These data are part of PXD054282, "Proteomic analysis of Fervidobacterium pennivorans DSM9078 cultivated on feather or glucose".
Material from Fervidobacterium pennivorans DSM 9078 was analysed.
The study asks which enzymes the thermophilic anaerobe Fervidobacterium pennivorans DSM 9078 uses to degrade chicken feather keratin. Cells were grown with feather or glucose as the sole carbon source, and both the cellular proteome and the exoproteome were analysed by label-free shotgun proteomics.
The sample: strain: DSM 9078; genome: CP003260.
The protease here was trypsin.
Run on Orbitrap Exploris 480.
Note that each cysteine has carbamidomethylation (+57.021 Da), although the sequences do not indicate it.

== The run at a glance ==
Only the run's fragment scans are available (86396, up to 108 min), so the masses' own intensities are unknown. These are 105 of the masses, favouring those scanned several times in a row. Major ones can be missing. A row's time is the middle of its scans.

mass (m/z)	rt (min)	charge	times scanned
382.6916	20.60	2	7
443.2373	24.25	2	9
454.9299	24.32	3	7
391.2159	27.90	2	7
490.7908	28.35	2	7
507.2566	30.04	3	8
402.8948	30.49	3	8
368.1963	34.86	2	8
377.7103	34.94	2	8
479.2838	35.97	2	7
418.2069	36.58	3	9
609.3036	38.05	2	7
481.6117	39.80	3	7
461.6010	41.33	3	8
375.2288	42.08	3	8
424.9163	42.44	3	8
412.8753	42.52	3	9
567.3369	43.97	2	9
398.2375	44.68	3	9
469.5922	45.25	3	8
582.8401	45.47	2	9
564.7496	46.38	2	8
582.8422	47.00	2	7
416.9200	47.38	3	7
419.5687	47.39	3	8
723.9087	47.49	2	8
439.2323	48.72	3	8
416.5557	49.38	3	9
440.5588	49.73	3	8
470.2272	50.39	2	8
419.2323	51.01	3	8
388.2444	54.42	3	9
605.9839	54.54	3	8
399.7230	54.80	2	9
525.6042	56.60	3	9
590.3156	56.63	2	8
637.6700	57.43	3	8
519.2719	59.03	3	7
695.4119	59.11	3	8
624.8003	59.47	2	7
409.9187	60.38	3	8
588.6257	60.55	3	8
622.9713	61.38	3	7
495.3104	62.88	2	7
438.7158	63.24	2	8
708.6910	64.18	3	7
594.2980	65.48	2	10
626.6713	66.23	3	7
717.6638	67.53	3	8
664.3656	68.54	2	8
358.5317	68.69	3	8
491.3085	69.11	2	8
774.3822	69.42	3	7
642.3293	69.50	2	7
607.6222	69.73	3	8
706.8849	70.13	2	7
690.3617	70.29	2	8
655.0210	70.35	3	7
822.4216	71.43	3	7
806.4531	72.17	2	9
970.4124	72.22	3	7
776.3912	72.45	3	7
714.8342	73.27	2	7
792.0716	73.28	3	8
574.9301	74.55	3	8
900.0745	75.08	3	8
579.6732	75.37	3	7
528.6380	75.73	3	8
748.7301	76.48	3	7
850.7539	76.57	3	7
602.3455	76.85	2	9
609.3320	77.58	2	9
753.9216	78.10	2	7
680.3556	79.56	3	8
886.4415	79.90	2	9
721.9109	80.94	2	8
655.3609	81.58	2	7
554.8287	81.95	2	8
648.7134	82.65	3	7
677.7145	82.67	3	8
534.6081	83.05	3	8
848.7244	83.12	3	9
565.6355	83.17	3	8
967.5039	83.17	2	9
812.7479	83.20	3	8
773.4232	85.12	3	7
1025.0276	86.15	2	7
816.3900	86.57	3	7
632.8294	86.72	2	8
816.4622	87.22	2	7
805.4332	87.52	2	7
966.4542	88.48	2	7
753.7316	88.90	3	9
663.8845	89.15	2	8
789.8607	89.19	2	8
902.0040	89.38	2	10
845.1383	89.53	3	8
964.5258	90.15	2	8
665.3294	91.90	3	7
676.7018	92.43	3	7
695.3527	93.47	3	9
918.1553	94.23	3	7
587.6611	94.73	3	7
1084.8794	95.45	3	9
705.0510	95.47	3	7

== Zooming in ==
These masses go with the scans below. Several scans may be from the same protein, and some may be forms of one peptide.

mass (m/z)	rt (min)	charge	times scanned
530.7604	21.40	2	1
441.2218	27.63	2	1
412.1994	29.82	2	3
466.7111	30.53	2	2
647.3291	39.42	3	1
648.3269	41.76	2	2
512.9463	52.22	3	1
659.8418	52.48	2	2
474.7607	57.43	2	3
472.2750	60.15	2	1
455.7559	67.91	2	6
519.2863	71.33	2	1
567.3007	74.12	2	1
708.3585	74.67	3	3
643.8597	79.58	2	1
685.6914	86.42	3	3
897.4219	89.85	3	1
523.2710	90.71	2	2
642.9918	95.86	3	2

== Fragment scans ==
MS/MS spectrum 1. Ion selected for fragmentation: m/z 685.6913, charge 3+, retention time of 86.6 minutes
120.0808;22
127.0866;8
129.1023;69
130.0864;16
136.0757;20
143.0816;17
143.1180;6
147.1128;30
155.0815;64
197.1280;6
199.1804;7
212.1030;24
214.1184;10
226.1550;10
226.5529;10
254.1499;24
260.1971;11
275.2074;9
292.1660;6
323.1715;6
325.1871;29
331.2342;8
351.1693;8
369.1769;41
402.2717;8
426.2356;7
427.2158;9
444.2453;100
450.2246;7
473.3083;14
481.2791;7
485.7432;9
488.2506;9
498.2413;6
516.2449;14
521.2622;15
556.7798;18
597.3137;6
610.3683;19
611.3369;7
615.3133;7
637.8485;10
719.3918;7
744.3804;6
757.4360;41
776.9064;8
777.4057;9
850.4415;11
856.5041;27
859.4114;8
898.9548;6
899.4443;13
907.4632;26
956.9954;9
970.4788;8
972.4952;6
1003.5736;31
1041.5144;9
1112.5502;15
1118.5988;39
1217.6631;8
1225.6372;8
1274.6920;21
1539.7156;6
Peptide matches:
  AAVNFDLLDRMEELYKK 90%
Source protein: Phosphomannomutase (Ferpe_0261, H9UA64)
Annotation: 120.08 imm. F | 129.10 y1-H2O | 130.09 y1-NH3 | 136.08 imm. Y | 143.08 b2 | 147.11 y1 | 275.21 y2 | 719.39 y11++ | 776.91 y12++ | 777.41 y12++ M+1 | 850.44 y13++ | 898.95 y14-NH3++ | 907.46 y14++ | 957.00 y15++

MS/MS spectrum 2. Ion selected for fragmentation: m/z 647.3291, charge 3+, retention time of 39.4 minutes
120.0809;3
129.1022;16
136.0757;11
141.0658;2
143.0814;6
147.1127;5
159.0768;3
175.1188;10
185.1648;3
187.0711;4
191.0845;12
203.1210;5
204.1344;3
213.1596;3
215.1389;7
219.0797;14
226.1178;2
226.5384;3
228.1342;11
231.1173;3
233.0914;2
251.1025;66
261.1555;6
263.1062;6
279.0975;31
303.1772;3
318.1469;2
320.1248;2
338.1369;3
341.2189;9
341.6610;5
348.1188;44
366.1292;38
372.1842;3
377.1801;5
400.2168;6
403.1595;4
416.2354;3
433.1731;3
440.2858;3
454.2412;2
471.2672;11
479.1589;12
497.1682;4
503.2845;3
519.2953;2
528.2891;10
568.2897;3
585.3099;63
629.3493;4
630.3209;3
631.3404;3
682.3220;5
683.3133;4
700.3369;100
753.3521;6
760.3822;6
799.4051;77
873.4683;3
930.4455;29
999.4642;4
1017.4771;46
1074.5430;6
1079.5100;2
Peptide matches:
  ADTKEHAISNLEQLENK 99%
Source protein: Phosphomannomutase (Ferpe_0261, H9UA64)
Annotation: 129.10 y1-H2O | 147.11 y1 | 159.08 a2 | 187.07 b2 | 261.16 y2 | 341.66 b6++ | 372.18 y3-H2O | 377.18 b7++ | 503.28 y4 | 585.31 y10-H2O++ | 631.34 y5 | 753.35 b7 | 760.38 y6 | 873.47 y7 | 1074.54 y9
Probably co-isolated: DYSMVDGGPAQR (2+), giving 175.12 y1 | 279.10 b2 | 303.18 y2 | 366.13 b3 | 471.27 y4 | 497.17 b4 | 528.29 y5 | 700.34 y7 | 799.41 y8 | 930.45 y9 | 1017.48 y10

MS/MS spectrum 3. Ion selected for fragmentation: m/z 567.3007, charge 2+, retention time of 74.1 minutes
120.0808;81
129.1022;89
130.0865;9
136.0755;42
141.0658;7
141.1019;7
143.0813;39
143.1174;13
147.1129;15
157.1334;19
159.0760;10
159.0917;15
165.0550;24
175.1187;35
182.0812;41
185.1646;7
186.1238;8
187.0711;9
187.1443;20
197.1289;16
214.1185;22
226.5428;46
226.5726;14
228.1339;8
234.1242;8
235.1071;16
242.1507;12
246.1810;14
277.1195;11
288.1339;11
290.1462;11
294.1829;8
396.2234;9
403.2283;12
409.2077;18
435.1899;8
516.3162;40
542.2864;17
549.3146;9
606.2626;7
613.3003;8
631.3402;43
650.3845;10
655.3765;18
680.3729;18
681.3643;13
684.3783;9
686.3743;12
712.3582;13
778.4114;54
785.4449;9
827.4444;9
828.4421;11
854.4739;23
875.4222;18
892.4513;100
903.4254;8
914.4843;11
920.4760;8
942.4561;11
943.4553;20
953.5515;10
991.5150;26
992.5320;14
Peptide matches:
  AAVNFDLLDR 99%
Source protein: Phosphomannomutase (Ferpe_0261, H9UA64)
Annotation: 120.08 imm. F | 143.08 b2 | 175.12 y1 | 242.15 b3 | 290.15 y2 | 403.23 y3 | 516.32 y4 | 631.34 y5 | 778.41 y6 | 875.42 y7-NH3 | 892.45 y7 | 942.46 b9-NH3 | 991.52 y8

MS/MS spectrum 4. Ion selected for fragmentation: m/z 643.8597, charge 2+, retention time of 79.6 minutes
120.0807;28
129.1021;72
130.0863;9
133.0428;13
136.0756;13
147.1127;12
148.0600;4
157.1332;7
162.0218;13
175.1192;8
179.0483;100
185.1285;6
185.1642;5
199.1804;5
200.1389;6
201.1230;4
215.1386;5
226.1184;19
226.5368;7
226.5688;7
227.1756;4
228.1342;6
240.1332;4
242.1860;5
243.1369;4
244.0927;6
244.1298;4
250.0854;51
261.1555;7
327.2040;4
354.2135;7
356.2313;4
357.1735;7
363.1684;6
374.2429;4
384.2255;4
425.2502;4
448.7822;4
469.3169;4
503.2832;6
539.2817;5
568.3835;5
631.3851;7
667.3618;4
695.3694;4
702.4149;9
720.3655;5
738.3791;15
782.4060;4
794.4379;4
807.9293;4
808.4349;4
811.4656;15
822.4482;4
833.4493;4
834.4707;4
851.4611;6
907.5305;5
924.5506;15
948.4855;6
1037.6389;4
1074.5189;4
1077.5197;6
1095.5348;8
Peptide matches:
  IKNIVNEILAC 99%
Source protein: Phosphomannomutase (Ferpe_0261, H9UA64)
Annotation: 133.04 imm. C(cam) | 179.05 y1 | 242.19 b2 | 250.09 y2 | 327.20 int(NIV) | 356.23 b3 | 357.17 int(NEI) | 363.17 y3 | 469.32 b4 | 568.38 b5 | 794.44 b7-NH3 | 811.47 b7 | 907.53 b8-NH3 | 924.55 b8 | 1037.64 b9

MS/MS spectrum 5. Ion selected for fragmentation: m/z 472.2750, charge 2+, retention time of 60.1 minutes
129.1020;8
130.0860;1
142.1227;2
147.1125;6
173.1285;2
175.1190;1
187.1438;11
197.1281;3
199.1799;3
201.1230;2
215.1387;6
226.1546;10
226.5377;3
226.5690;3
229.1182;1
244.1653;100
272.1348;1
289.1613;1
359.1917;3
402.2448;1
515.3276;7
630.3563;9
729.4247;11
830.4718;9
Peptide matches: no reliable match

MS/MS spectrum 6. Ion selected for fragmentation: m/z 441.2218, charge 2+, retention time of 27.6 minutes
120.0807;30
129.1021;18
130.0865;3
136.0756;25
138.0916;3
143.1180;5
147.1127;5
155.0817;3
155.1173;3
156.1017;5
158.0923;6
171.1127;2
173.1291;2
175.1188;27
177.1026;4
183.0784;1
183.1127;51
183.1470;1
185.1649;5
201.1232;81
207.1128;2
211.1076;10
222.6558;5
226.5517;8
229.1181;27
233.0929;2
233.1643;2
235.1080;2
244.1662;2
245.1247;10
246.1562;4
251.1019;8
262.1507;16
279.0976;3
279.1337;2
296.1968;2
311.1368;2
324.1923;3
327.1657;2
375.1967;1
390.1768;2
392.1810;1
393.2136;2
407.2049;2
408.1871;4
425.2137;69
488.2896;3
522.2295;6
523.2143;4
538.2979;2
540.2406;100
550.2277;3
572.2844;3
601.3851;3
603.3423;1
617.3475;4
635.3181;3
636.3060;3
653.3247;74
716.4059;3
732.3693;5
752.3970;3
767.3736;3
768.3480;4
Peptide matches:
  EVIDYSR 99%
Source protein: Phosphomannomutase (Ferpe_0261, H9UA64)
Annotation: 136.08 imm. Y | 158.09 y1-NH3 | 175.12 y1 | 201.12 a2 | 211.11 b2-H2O | 229.12 b2 | 233.09 int(YS-H2O) | 245.12 y2-NH3 | 251.10 int(YS) | 262.15 y2 | 279.10 int(DY) | 324.19 b3-H2O | 327.17 y5++ | 392.18 int(IDY) | 407.20 y3-H2O | 408.19 y3-NH3 | 425.21 y3 | 522.23 y4-H2O | 523.21 y4-NH3 | 540.24 y4 | 635.32 y5-H2O | 653.32 y5 | 752.40 y6

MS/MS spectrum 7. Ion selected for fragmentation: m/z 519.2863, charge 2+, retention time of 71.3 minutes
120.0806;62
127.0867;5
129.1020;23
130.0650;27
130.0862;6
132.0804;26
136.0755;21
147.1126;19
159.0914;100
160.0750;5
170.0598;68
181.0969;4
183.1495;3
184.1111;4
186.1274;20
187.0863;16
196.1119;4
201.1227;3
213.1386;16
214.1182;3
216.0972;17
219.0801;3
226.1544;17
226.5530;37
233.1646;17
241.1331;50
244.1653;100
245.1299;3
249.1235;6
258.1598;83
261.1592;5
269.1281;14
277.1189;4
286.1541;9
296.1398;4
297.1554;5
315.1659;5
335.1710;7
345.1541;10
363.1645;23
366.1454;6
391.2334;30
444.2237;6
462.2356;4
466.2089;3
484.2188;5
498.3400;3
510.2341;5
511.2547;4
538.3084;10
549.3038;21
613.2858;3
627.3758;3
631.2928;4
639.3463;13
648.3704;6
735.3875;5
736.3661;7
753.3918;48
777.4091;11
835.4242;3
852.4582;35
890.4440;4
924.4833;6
Peptide matches:
  LFEVPTGFK 90%
Source protein: Phosphomannomutase (Ferpe_0261, H9UA64)
Annotation: 120.08 imm. F | 129.10 y1-H2O | 130.09 y1-NH3 | 147.11 y1 | 233.16 a2 | 261.16 b2 | 549.30 y5 | 648.37 y6 | 777.41 y7 | 924.48 y8
Probably co-isolated: WVNTFFPK (2+), giving 244.17 y2 | 286.15 b2 | 391.23 y3 | 639.35 y5 | 753.39 y6 | 852.46 y7

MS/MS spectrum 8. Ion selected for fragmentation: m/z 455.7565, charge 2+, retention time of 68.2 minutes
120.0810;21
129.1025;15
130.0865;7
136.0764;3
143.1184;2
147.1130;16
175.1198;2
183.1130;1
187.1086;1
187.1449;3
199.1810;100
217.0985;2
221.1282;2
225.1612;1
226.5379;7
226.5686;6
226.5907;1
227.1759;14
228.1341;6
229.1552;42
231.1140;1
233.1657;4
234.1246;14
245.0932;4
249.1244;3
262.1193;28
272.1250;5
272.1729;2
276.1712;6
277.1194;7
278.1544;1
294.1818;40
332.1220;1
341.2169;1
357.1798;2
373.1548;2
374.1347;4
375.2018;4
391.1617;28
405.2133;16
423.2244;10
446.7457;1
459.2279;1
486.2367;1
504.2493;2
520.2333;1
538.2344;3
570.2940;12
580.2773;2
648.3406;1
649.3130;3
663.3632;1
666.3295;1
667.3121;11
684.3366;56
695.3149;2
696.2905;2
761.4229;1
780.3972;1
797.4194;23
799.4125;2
Peptide matches:
  LINFEFK 99%
Source protein: Phosphomannomutase (Ferpe_0261, H9UA64)
Annotation: 120.08 imm. F | 129.10 y1-H2O | 130.09 y1-NH3 | 147.11 y1 | 199.18 a2 | 227.18 b2 | 228.13 int(IN) | 234.12 int(NF-CO) | 249.12 int(FE-CO) | 262.12 int(NF) | 276.17 y2-H2O | 277.12 int(FE) | 294.18 y2 | 341.22 b3 | 375.20 int(INF) | 391.16 int(NFE) | 405.21 y3-H2O | 423.22 y3 | 446.75 prec-H2O++ | 504.25 int(INFE) | 538.23 int(NFEF) | 570.29 y4 | 666.33 y5-H2O | 667.31 y5-NH3 | 684.34 y5 | 780.40 y6-NH3 | 797.42 y6

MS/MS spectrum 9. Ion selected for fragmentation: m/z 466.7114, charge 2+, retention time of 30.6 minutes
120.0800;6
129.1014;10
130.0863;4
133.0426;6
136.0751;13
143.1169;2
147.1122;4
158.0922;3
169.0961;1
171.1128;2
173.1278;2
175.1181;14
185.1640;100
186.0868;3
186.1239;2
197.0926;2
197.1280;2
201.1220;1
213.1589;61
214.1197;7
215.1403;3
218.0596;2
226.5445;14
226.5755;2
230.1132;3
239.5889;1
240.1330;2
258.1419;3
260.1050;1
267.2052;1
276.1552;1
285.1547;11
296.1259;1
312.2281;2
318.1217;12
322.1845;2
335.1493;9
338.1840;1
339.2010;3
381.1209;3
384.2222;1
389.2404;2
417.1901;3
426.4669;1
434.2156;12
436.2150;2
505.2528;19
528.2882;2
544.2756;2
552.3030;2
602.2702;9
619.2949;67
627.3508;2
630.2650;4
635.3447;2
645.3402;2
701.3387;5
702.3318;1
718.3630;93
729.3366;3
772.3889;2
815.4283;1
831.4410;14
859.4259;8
Peptide matches:
  CGYYLEK 90%
Source protein: Phosphomannomutase (Ferpe_0261, H9UA64)
Annotation: 129.10 y1-H2O | 130.09 y1-NH3 | 133.04 a1 | 136.08 imm. Y | 147.11 y1 | 218.06 b2 | 258.14 y2-H2O | 276.16 y2 | 381.12 b3 | 389.24 y3 | 552.30 y4 | 772.39 y6

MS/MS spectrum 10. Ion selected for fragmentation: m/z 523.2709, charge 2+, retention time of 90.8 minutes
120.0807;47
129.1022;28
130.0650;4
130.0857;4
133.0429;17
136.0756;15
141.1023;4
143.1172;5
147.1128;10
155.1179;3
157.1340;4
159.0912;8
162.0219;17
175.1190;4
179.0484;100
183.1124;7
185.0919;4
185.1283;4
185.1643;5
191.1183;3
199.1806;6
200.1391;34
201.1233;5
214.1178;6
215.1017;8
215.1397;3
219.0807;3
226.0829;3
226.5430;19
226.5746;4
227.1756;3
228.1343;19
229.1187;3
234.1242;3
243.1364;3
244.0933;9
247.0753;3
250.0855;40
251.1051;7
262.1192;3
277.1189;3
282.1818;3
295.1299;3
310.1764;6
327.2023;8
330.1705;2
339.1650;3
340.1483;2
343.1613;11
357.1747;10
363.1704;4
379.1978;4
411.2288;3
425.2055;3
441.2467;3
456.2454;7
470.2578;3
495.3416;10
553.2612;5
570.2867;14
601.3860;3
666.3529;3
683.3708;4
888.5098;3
Compared with scan 4, this peptide measures about 241.18 Da lighter. The peaks in common include that scan's y1, y2 and y3. Moved by the same mass: that scan's b4 to 228.13 (b2 here), b5 to 327.20 (b3 here), b7 to 570.29 (b5 here), b8 to 683.37 (b6 here).
Peptide matches:
  NIVNEILAC 99%
Source protein: Phosphomannomutase (Ferpe_0261, H9UA64)
Annotation: 133.04 imm. C(cam) | 157.13 int(LA-CO) | 179.05 y1 | 185.13 int(LA) | 199.18 int(IL-CO) | 200.14 a2 | 214.12 int(VN) | 226.08 int(NE-H2O) | 227.18 int(IL) | 228.13 b2 | 244.09 int(NE) | 250.09 y2 | 310.18 b3-NH3 | 327.20 b3 | 339.17 int(NEI-H2O) | 343.16 int(VNE) | 357.17 int(NEI) | 363.17 y3 | 441.25 b4 | 456.25 int(IVNE) | 470.26 int(NEIL) | 553.26 b5-NH3 | 570.29 b5 | 683.37 b6

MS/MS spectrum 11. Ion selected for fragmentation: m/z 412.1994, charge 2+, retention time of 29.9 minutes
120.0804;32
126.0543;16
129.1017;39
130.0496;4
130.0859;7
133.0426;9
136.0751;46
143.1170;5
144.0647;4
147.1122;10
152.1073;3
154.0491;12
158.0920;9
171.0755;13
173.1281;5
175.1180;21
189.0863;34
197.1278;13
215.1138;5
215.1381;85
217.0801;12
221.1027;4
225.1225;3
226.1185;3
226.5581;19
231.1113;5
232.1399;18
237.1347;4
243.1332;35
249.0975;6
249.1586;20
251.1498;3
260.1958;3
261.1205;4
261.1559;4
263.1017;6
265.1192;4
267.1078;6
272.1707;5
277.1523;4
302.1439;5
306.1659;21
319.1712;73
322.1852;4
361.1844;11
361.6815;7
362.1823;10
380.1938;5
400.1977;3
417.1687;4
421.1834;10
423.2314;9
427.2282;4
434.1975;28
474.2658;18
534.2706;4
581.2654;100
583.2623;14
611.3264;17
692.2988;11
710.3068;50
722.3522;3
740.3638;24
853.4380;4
Peptide matches:
  LEFDSGR 99%
Source protein: Phosphomannomutase (Ferpe_0261, H9UA64)
Annotation: 120.08 imm. F | 158.09 y1-NH3 | 175.12 y1 | 215.11 y2-NH3 | 215.14 a2 | 225.12 b2-H2O | 232.14 y2 | 243.13 b2 | 263.10 int(FD) | 302.14 y3-NH3 | 319.17 y3 | 417.17 y4-NH3 | 434.20 y4 | 581.27 y5 | 692.30 y6-H2O | 710.31 y6
Probably co-isolated: SEYIEHIEGR (3+), giving 217.08 b2 | 361.18 y3 | 474.27 y4 | 611.33 y5 | 740.36 y6

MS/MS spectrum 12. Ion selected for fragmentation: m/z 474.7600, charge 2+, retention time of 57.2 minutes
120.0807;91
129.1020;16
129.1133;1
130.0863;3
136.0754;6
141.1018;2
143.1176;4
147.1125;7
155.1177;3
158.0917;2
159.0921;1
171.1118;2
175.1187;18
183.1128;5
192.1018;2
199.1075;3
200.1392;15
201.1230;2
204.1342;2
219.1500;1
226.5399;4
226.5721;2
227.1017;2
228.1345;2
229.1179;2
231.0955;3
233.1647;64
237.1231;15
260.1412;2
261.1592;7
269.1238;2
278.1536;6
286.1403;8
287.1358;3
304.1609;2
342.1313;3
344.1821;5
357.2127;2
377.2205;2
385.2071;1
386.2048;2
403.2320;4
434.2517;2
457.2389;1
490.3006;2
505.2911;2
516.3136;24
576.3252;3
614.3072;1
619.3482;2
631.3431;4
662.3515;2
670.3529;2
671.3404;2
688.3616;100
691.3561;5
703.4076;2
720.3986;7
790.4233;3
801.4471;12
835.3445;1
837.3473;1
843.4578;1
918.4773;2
Peptide matches:
  FIGDLVER 99%
Source protein: Phosphomannomutase (Ferpe_0261, H9UA64)
Annotation: 120.08 imm. F | 129.11 imm. R | 143.12 int(IG-CO) | 158.09 y1-NH3 | 171.11 int(IG) | 175.12 y1 | 201.12 int(DL-CO) | 229.12 int(DL) | 233.16 a2 | 261.16 b2 | 286.14 int(IGD) | 287.14 y2-NH3 | 304.16 y2 | 385.21 int(GDLV) | 386.20 y3-NH3 | 403.23 y3 | 516.31 y4 | 631.34 y5 | 670.35 y6-H2O | 671.34 y6-NH3 | 688.36 y6 | 801.45 y7

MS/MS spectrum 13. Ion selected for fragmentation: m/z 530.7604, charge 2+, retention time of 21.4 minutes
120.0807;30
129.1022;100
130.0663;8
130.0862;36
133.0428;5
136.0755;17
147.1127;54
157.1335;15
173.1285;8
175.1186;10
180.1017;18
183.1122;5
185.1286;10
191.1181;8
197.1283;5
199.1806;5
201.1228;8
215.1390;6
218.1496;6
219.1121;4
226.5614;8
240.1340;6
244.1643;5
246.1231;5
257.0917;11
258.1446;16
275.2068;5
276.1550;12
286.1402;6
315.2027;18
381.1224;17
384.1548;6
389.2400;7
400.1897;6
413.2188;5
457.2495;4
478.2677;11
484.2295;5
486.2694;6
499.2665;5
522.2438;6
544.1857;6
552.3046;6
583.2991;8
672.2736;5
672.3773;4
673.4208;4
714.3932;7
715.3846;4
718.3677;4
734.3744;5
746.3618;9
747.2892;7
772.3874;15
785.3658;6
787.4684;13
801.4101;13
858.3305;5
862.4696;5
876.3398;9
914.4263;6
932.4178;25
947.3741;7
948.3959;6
Against scan 9, this peptide measures about 128.10 Da heavier. Shared peaks include that scan's y1, y2, y3, y4 and y6.
Peptide matches:
  KCGYYLEK 99%
Source protein: Phosphomannomutase (Ferpe_0261, H9UA64)
Annotation: 129.10 y1-H2O | 130.09 y1-NH3 | 133.04 imm. C(cam) | 136.08 imm. Y | 147.11 y1 | 258.14 y2-H2O | 276.16 y2 | 381.12 int(CGY) | 384.15 int(GYY) | 389.24 y3 | 522.24 prec-NH3++ | 544.19 int(CGYY) | 552.30 y4 | 772.39 y6 | 785.37 b6 | 932.42 y7

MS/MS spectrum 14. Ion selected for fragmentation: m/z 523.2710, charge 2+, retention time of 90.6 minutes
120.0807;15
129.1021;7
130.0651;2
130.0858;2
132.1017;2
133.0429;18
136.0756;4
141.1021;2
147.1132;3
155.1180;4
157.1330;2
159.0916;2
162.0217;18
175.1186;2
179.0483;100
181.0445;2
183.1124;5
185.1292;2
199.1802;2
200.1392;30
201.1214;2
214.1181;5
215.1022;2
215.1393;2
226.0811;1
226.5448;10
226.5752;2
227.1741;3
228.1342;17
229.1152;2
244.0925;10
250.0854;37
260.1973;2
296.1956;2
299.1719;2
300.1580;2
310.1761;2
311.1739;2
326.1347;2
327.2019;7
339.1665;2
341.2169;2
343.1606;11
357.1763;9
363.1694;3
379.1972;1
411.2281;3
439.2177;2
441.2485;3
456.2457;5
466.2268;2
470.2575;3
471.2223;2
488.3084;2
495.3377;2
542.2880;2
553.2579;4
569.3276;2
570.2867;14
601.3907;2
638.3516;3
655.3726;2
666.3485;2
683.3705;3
The same precursor as scan 10 and at about the same time. Recurring here: scan 10's b2, b3, b4, b5, b6, y1, y2 and y3.
Peptide matches:
  NIVNEILAC 99%
Source protein: Phosphomannomutase (Ferpe_0261, H9UA64)
Annotation: 133.04 imm. C(cam) | 157.13 int(LA-CO) | 179.05 y1 | 185.13 int(LA) | 199.18 int(IL-CO) | 200.14 a2 | 214.12 int(VN) | 226.08 int(NE-H2O) | 227.17 int(IL) | 228.13 b2 | 244.09 int(NE) | 250.09 y2 | 310.18 b3-NH3 | 327.20 b3 | 339.17 int(NEI-H2O) | 343.16 int(VNE) | 357.18 int(NEI) | 363.17 y3 | 441.25 b4 | 456.25 int(IVNE) | 470.26 int(NEIL) | 553.26 b5-NH3 | 570.29 b5 | 655.37 a6 | 666.35 b6-NH3 | 683.37 b6

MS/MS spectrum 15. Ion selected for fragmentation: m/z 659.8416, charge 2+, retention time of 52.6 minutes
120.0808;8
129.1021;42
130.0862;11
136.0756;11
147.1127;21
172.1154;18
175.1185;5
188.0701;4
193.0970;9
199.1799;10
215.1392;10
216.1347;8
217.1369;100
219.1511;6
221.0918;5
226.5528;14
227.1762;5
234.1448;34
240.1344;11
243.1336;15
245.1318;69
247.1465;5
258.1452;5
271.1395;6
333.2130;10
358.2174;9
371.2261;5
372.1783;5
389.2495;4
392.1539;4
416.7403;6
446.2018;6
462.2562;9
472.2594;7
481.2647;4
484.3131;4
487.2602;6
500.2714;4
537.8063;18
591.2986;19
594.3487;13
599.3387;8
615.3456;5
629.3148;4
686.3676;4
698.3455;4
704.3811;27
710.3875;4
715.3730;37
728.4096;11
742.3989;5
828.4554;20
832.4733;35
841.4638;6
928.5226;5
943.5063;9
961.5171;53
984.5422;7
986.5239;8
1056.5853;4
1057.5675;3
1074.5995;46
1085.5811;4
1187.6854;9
Peptide matches:
  GYNGVIPNDTLR 90%
Source protein: Phosphomannomutase (Ferpe_0261, H9UA64)
Annotation: 136.08 imm. Y | 175.12 y1 | 193.10 a2 | 221.09 b2 | 389.25 y3 | 392.15 b4 | 698.35 y6-NH3 | 715.37 y6 | 828.46 y7 | 984.54 y9

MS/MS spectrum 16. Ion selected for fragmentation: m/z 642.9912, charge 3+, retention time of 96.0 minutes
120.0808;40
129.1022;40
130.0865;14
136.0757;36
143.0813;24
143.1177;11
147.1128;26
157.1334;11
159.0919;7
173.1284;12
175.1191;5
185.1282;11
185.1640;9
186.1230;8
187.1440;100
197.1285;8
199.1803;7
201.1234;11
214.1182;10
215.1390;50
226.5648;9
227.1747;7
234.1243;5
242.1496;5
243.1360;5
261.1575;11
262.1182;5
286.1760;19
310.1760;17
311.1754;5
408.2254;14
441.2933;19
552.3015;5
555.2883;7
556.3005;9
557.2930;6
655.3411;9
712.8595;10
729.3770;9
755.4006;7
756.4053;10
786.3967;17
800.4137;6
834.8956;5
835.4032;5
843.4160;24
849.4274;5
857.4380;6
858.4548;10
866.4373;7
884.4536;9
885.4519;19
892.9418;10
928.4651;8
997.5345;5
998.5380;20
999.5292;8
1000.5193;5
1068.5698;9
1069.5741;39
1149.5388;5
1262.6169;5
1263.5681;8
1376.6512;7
Against scan 1, the neutral mass is about 128.10 Da lighter. The peaks in common include scan 1's b2 and y1. Moved by the same mass, divided by the ion's charge: that scan's y11++ to 655.34 (y10++ here), y12++ to 712.86 (y11++ here), y13++ to 786.40 (y12++ here), y14++ to 843.42 (y13++ here), y15++ to 892.94 (y14++ here).
Peptide matches:
  AAVNFDLLDRMEELYK 99%
Source protein: Phosphomannomutase (Ferpe_0261, H9UA64)
Annotation: 120.08 imm. F | 129.10 y1-H2O | 130.09 y1-NH3 | 136.08 imm. Y | 143.08 b2 | 147.11 y1 | 242.15 b3 | 310.18 y2 | 552.30 y4 | 655.34 y10++ | 712.86 y11++ | 786.40 y12++ | 834.90 y13-NH3++ | 835.40 y13-NH3++ M+1 | 843.42 y13++ | 892.94 y14++ | 928.47 y15++
Probably co-isolated: TLALESLFFNK (2+), giving 215.14 b2 | 261.16 y2 | 286.18 b3 | 408.23 y3 | 555.29 y4 | 884.45 y7 | 997.53 y8 | 1068.57 y9

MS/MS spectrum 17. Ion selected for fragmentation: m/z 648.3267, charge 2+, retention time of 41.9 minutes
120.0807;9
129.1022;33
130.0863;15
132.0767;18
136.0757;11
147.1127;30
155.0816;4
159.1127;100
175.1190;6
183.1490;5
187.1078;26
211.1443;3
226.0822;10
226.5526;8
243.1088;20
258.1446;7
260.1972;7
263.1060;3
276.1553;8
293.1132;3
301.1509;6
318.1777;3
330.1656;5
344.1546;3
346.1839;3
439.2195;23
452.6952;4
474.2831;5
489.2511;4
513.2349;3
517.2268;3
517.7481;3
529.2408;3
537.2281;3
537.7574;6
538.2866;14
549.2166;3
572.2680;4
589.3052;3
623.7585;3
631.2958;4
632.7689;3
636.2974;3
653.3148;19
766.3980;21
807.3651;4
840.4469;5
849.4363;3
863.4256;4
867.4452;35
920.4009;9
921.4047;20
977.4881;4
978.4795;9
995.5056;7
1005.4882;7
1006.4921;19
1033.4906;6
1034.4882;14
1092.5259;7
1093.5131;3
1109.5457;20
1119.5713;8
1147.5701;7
Peptide matches:
  SVNQTLDVYEK 99%
Source protein: Phosphomannomutase (Ferpe_0261, H9UA64)
Annotation: 129.10 y1-H2O | 130.09 y1-NH3 | 136.08 imm. Y | 147.11 y1 | 159.11 a2 | 187.11 b2 | 243.11 int(NQ) | 258.14 y2-H2O | 276.16 y2 | 293.11 int(YE) | 301.15 b3 | 330.17 int(TLD) | 344.15 int(NQT) | 439.22 y3 | 489.25 y8-H2O++ | 513.23 b5-NH3 | 538.29 y4 | 653.31 y5 | 766.40 y6 | 849.44 y7-H2O | 867.45 y7 | 977.49 y8-H2O | 978.48 y8-NH3 | 995.51 y8 | 1092.53 y9-NH3 | 1109.55 y9

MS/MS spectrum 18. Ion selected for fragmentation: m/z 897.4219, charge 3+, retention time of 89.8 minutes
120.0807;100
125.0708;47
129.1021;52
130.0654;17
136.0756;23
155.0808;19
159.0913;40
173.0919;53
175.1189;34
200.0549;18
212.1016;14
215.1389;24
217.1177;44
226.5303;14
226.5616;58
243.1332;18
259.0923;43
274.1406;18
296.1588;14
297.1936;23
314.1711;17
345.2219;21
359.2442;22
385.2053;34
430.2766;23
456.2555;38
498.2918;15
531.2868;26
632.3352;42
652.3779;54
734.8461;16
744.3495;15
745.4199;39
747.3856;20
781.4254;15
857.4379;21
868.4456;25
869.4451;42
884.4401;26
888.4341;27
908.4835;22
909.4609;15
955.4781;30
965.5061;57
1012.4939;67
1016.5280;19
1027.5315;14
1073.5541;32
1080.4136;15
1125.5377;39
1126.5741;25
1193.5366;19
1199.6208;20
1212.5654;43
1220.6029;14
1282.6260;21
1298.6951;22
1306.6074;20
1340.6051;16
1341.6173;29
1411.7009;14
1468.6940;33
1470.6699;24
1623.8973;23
Peptide matches:
  HKELDFVFGFEESCGYLTGDLAR 98%
Source protein: Phosphomannomutase (Ferpe_0261, H9UA64)
Annotation: 120.08 imm. F | 125.07 b2-NH3++ | 136.08 imm. Y | 175.12 y1 | 359.24 y3 | 456.26 y4-H2O | 531.29 y5 | 632.34 y6 | 745.42 y7 | 869.45 b7 | 908.48 y8 | 965.51 y9 | 1016.53 b8 | 1073.55 b9 | 1125.54 y10 | 1212.57 y11 | 1220.60 b10 | 1341.62 y12 | 1470.67 y13

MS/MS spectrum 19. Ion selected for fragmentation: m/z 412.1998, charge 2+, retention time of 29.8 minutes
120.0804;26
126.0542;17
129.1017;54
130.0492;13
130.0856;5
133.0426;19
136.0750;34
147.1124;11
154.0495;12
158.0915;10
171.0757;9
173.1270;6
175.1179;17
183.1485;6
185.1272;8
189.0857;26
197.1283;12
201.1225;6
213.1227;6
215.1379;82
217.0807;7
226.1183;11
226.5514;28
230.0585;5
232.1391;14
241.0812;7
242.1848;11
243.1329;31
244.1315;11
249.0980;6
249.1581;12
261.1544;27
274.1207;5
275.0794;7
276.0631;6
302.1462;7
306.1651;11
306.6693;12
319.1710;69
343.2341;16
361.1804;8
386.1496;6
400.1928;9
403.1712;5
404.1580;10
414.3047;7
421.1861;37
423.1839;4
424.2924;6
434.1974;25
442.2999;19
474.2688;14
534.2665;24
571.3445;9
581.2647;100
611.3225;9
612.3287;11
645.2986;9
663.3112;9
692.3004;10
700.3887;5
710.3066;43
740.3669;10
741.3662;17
The same precursor as scan 11 and at about the same time. Recurring here: scan 11's b2, y1, y2, y3, y4, y5 and y6.
Peptide matches:
  LEFDSGR 99%
Source protein: Phosphomannomutase (Ferpe_0261, H9UA64)
Annotation: 120.08 imm. F | 158.09 y1-NH3 | 175.12 y1 | 215.14 a2 | 232.14 y2 | 243.13 b2 | 302.15 y3-NH3 | 319.17 y3 | 434.20 y4 | 581.26 y5 | 692.30 y6-H2O | 710.31 y6
Probably co-isolated: KLTVEELCNK (3+), giving 147.11 y1 | 242.18 b2 | 261.15 y2 | 343.23 b3 | 421.19 y3 | 442.30 b4 | 534.27 y4 | 571.34 b5 | 663.31 y5 | 700.39 b6

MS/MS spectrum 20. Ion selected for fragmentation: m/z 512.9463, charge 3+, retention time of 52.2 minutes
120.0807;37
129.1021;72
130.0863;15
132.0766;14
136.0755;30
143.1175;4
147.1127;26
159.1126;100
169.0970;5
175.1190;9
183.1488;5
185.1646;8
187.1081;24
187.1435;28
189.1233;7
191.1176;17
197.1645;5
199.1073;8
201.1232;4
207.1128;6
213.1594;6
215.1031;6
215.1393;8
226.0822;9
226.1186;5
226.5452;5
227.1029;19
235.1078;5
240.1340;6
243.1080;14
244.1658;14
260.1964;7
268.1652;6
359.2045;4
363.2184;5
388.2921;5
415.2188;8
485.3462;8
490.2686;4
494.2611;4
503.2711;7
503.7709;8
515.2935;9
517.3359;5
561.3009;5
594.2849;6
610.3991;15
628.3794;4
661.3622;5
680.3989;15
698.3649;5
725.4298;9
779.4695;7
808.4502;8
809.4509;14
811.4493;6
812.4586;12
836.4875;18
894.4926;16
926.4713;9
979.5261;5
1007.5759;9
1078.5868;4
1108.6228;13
Against scan 17, this peptide measures about 241.18 Da heavier. The peaks in common include that scan's b2 and y1. Moved by the same mass: that scan's y2 to 517.34 (y4 here), y3 to 680.40 (y5 here), y4 to 779.47 (y6 here), y5 to 894.49 (y7 here), y6 to 1007.58 (y8 here).
Peptide matches:
  SVNQTLDVYEKLK 99%
Source protein: Phosphomannomutase (Ferpe_0261, H9UA64)
Annotation: 129.10 y1-H2O | 130.09 y1-NH3 | 136.08 imm. Y | 147.11 y1 | 159.11 a2 | 169.10 b2-H2O | 187.11 b2 | 260.20 y2 | 388.29 y3 | 517.34 y4 | 680.40 y5 | 779.47 y6 | 894.49 y7 | 1007.58 y8 | 1108.62 y9

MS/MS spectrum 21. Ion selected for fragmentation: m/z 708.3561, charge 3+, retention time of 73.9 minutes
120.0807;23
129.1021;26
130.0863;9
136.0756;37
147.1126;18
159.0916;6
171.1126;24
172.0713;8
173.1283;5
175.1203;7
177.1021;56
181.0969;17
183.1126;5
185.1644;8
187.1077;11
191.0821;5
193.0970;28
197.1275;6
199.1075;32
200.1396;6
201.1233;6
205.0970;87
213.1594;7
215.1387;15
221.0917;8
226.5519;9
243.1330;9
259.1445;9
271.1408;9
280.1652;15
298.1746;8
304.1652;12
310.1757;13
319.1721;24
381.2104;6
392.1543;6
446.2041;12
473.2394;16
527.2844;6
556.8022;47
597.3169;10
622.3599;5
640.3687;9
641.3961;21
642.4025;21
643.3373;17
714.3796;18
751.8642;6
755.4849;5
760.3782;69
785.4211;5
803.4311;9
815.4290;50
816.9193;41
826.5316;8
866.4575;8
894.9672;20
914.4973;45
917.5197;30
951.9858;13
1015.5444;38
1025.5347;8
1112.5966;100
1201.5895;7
Relative to scan 15, this peptide measures about 804.38 Da heavier. Recurring here: that scan's b2, b4 and y1.
Peptide matches:
  GYNGVIPNDTLRLEFDSGR 90%
Source protein: Phosphomannomutase (Ferpe_0261, H9UA64)
Annotation: 120.08 imm. F | 136.08 imm. Y | 175.12 y1 | 193.10 a2 | 221.09 b2 | 271.14 int(NGV) | 319.17 y3 | 392.15 b4 | 597.32 y10++ | 751.86 y13-NH3++ | 760.38 y13++ | 816.92 y14++ | 866.46 y15++ | 894.97 y16++ | 951.99 y17++
Probably co-isolated: GFVPTVTAGIYYK (2+), giving 147.11 y1 | 205.10 b2 | 304.17 b3 | 310.18 y2 | 473.24 y3 | 714.38 y6 | 815.43 y7 | 914.50 y8 | 1015.54 y9 | 1112.60 y10

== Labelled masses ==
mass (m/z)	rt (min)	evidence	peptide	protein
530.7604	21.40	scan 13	KCGYYLEK	Phosphomannomutase (H9UA64)
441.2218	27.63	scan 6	EVIDYSR	Phosphomannomutase (H9UA64)
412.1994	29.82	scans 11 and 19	LEFDSGR	Phosphomannomutase (H9UA64)
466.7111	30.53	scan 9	CGYYLEK	Phosphomannomutase (H9UA64)
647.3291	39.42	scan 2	ADTKEHAISNLEQLENK	Phosphomannomutase (H9UA64)
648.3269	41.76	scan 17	SVNQTLDVYEK	Phosphomannomutase (H9UA64)
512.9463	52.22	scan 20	SVNQTLDVYEKLK	Phosphomannomutase (H9UA64)
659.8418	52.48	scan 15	GYNGVIPNDTLR	Phosphomannomutase (H9UA64)
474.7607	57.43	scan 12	FIGDLVER	Phosphomannomutase (H9UA64)
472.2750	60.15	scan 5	unknown	-
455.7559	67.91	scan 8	LINFEFK	Phosphomannomutase (H9UA64)
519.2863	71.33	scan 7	LFEVPTGFK	Phosphomannomutase (H9UA64)
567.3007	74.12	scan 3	AAVNFDLLDR	Phosphomannomutase (H9UA64)
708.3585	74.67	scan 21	GYNGVIPNDTLRLEFDSGR	Phosphomannomutase (H9UA64)
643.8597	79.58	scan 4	IKNIVNEILAC	Phosphomannomutase (H9UA64)
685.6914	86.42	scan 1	AAVNFDLLDRMEELYKK	Phosphomannomutase (H9UA64)
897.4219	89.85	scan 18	HKELDFVFGFEESCGYLTGDLAR	Phosphomannomutase (H9UA64)
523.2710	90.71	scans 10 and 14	NIVNEILAC	Phosphomannomutase (H9UA64)
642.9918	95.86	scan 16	AAVNFDLLDRMEELYK	Phosphomannomutase (H9UA64)

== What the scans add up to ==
- Scans 1, 2, 3, 4, 6, 7, 8, 9, 10, 11, 12, 13, 14, 15, 16, 17, 18, 19, 20 and 21: 18 peptides of Phosphomannomutase (Ferpe_0261, H9UA64). These scans cover residues 306-345, 359-402, 411-436 and 456-483 of its 483 residues.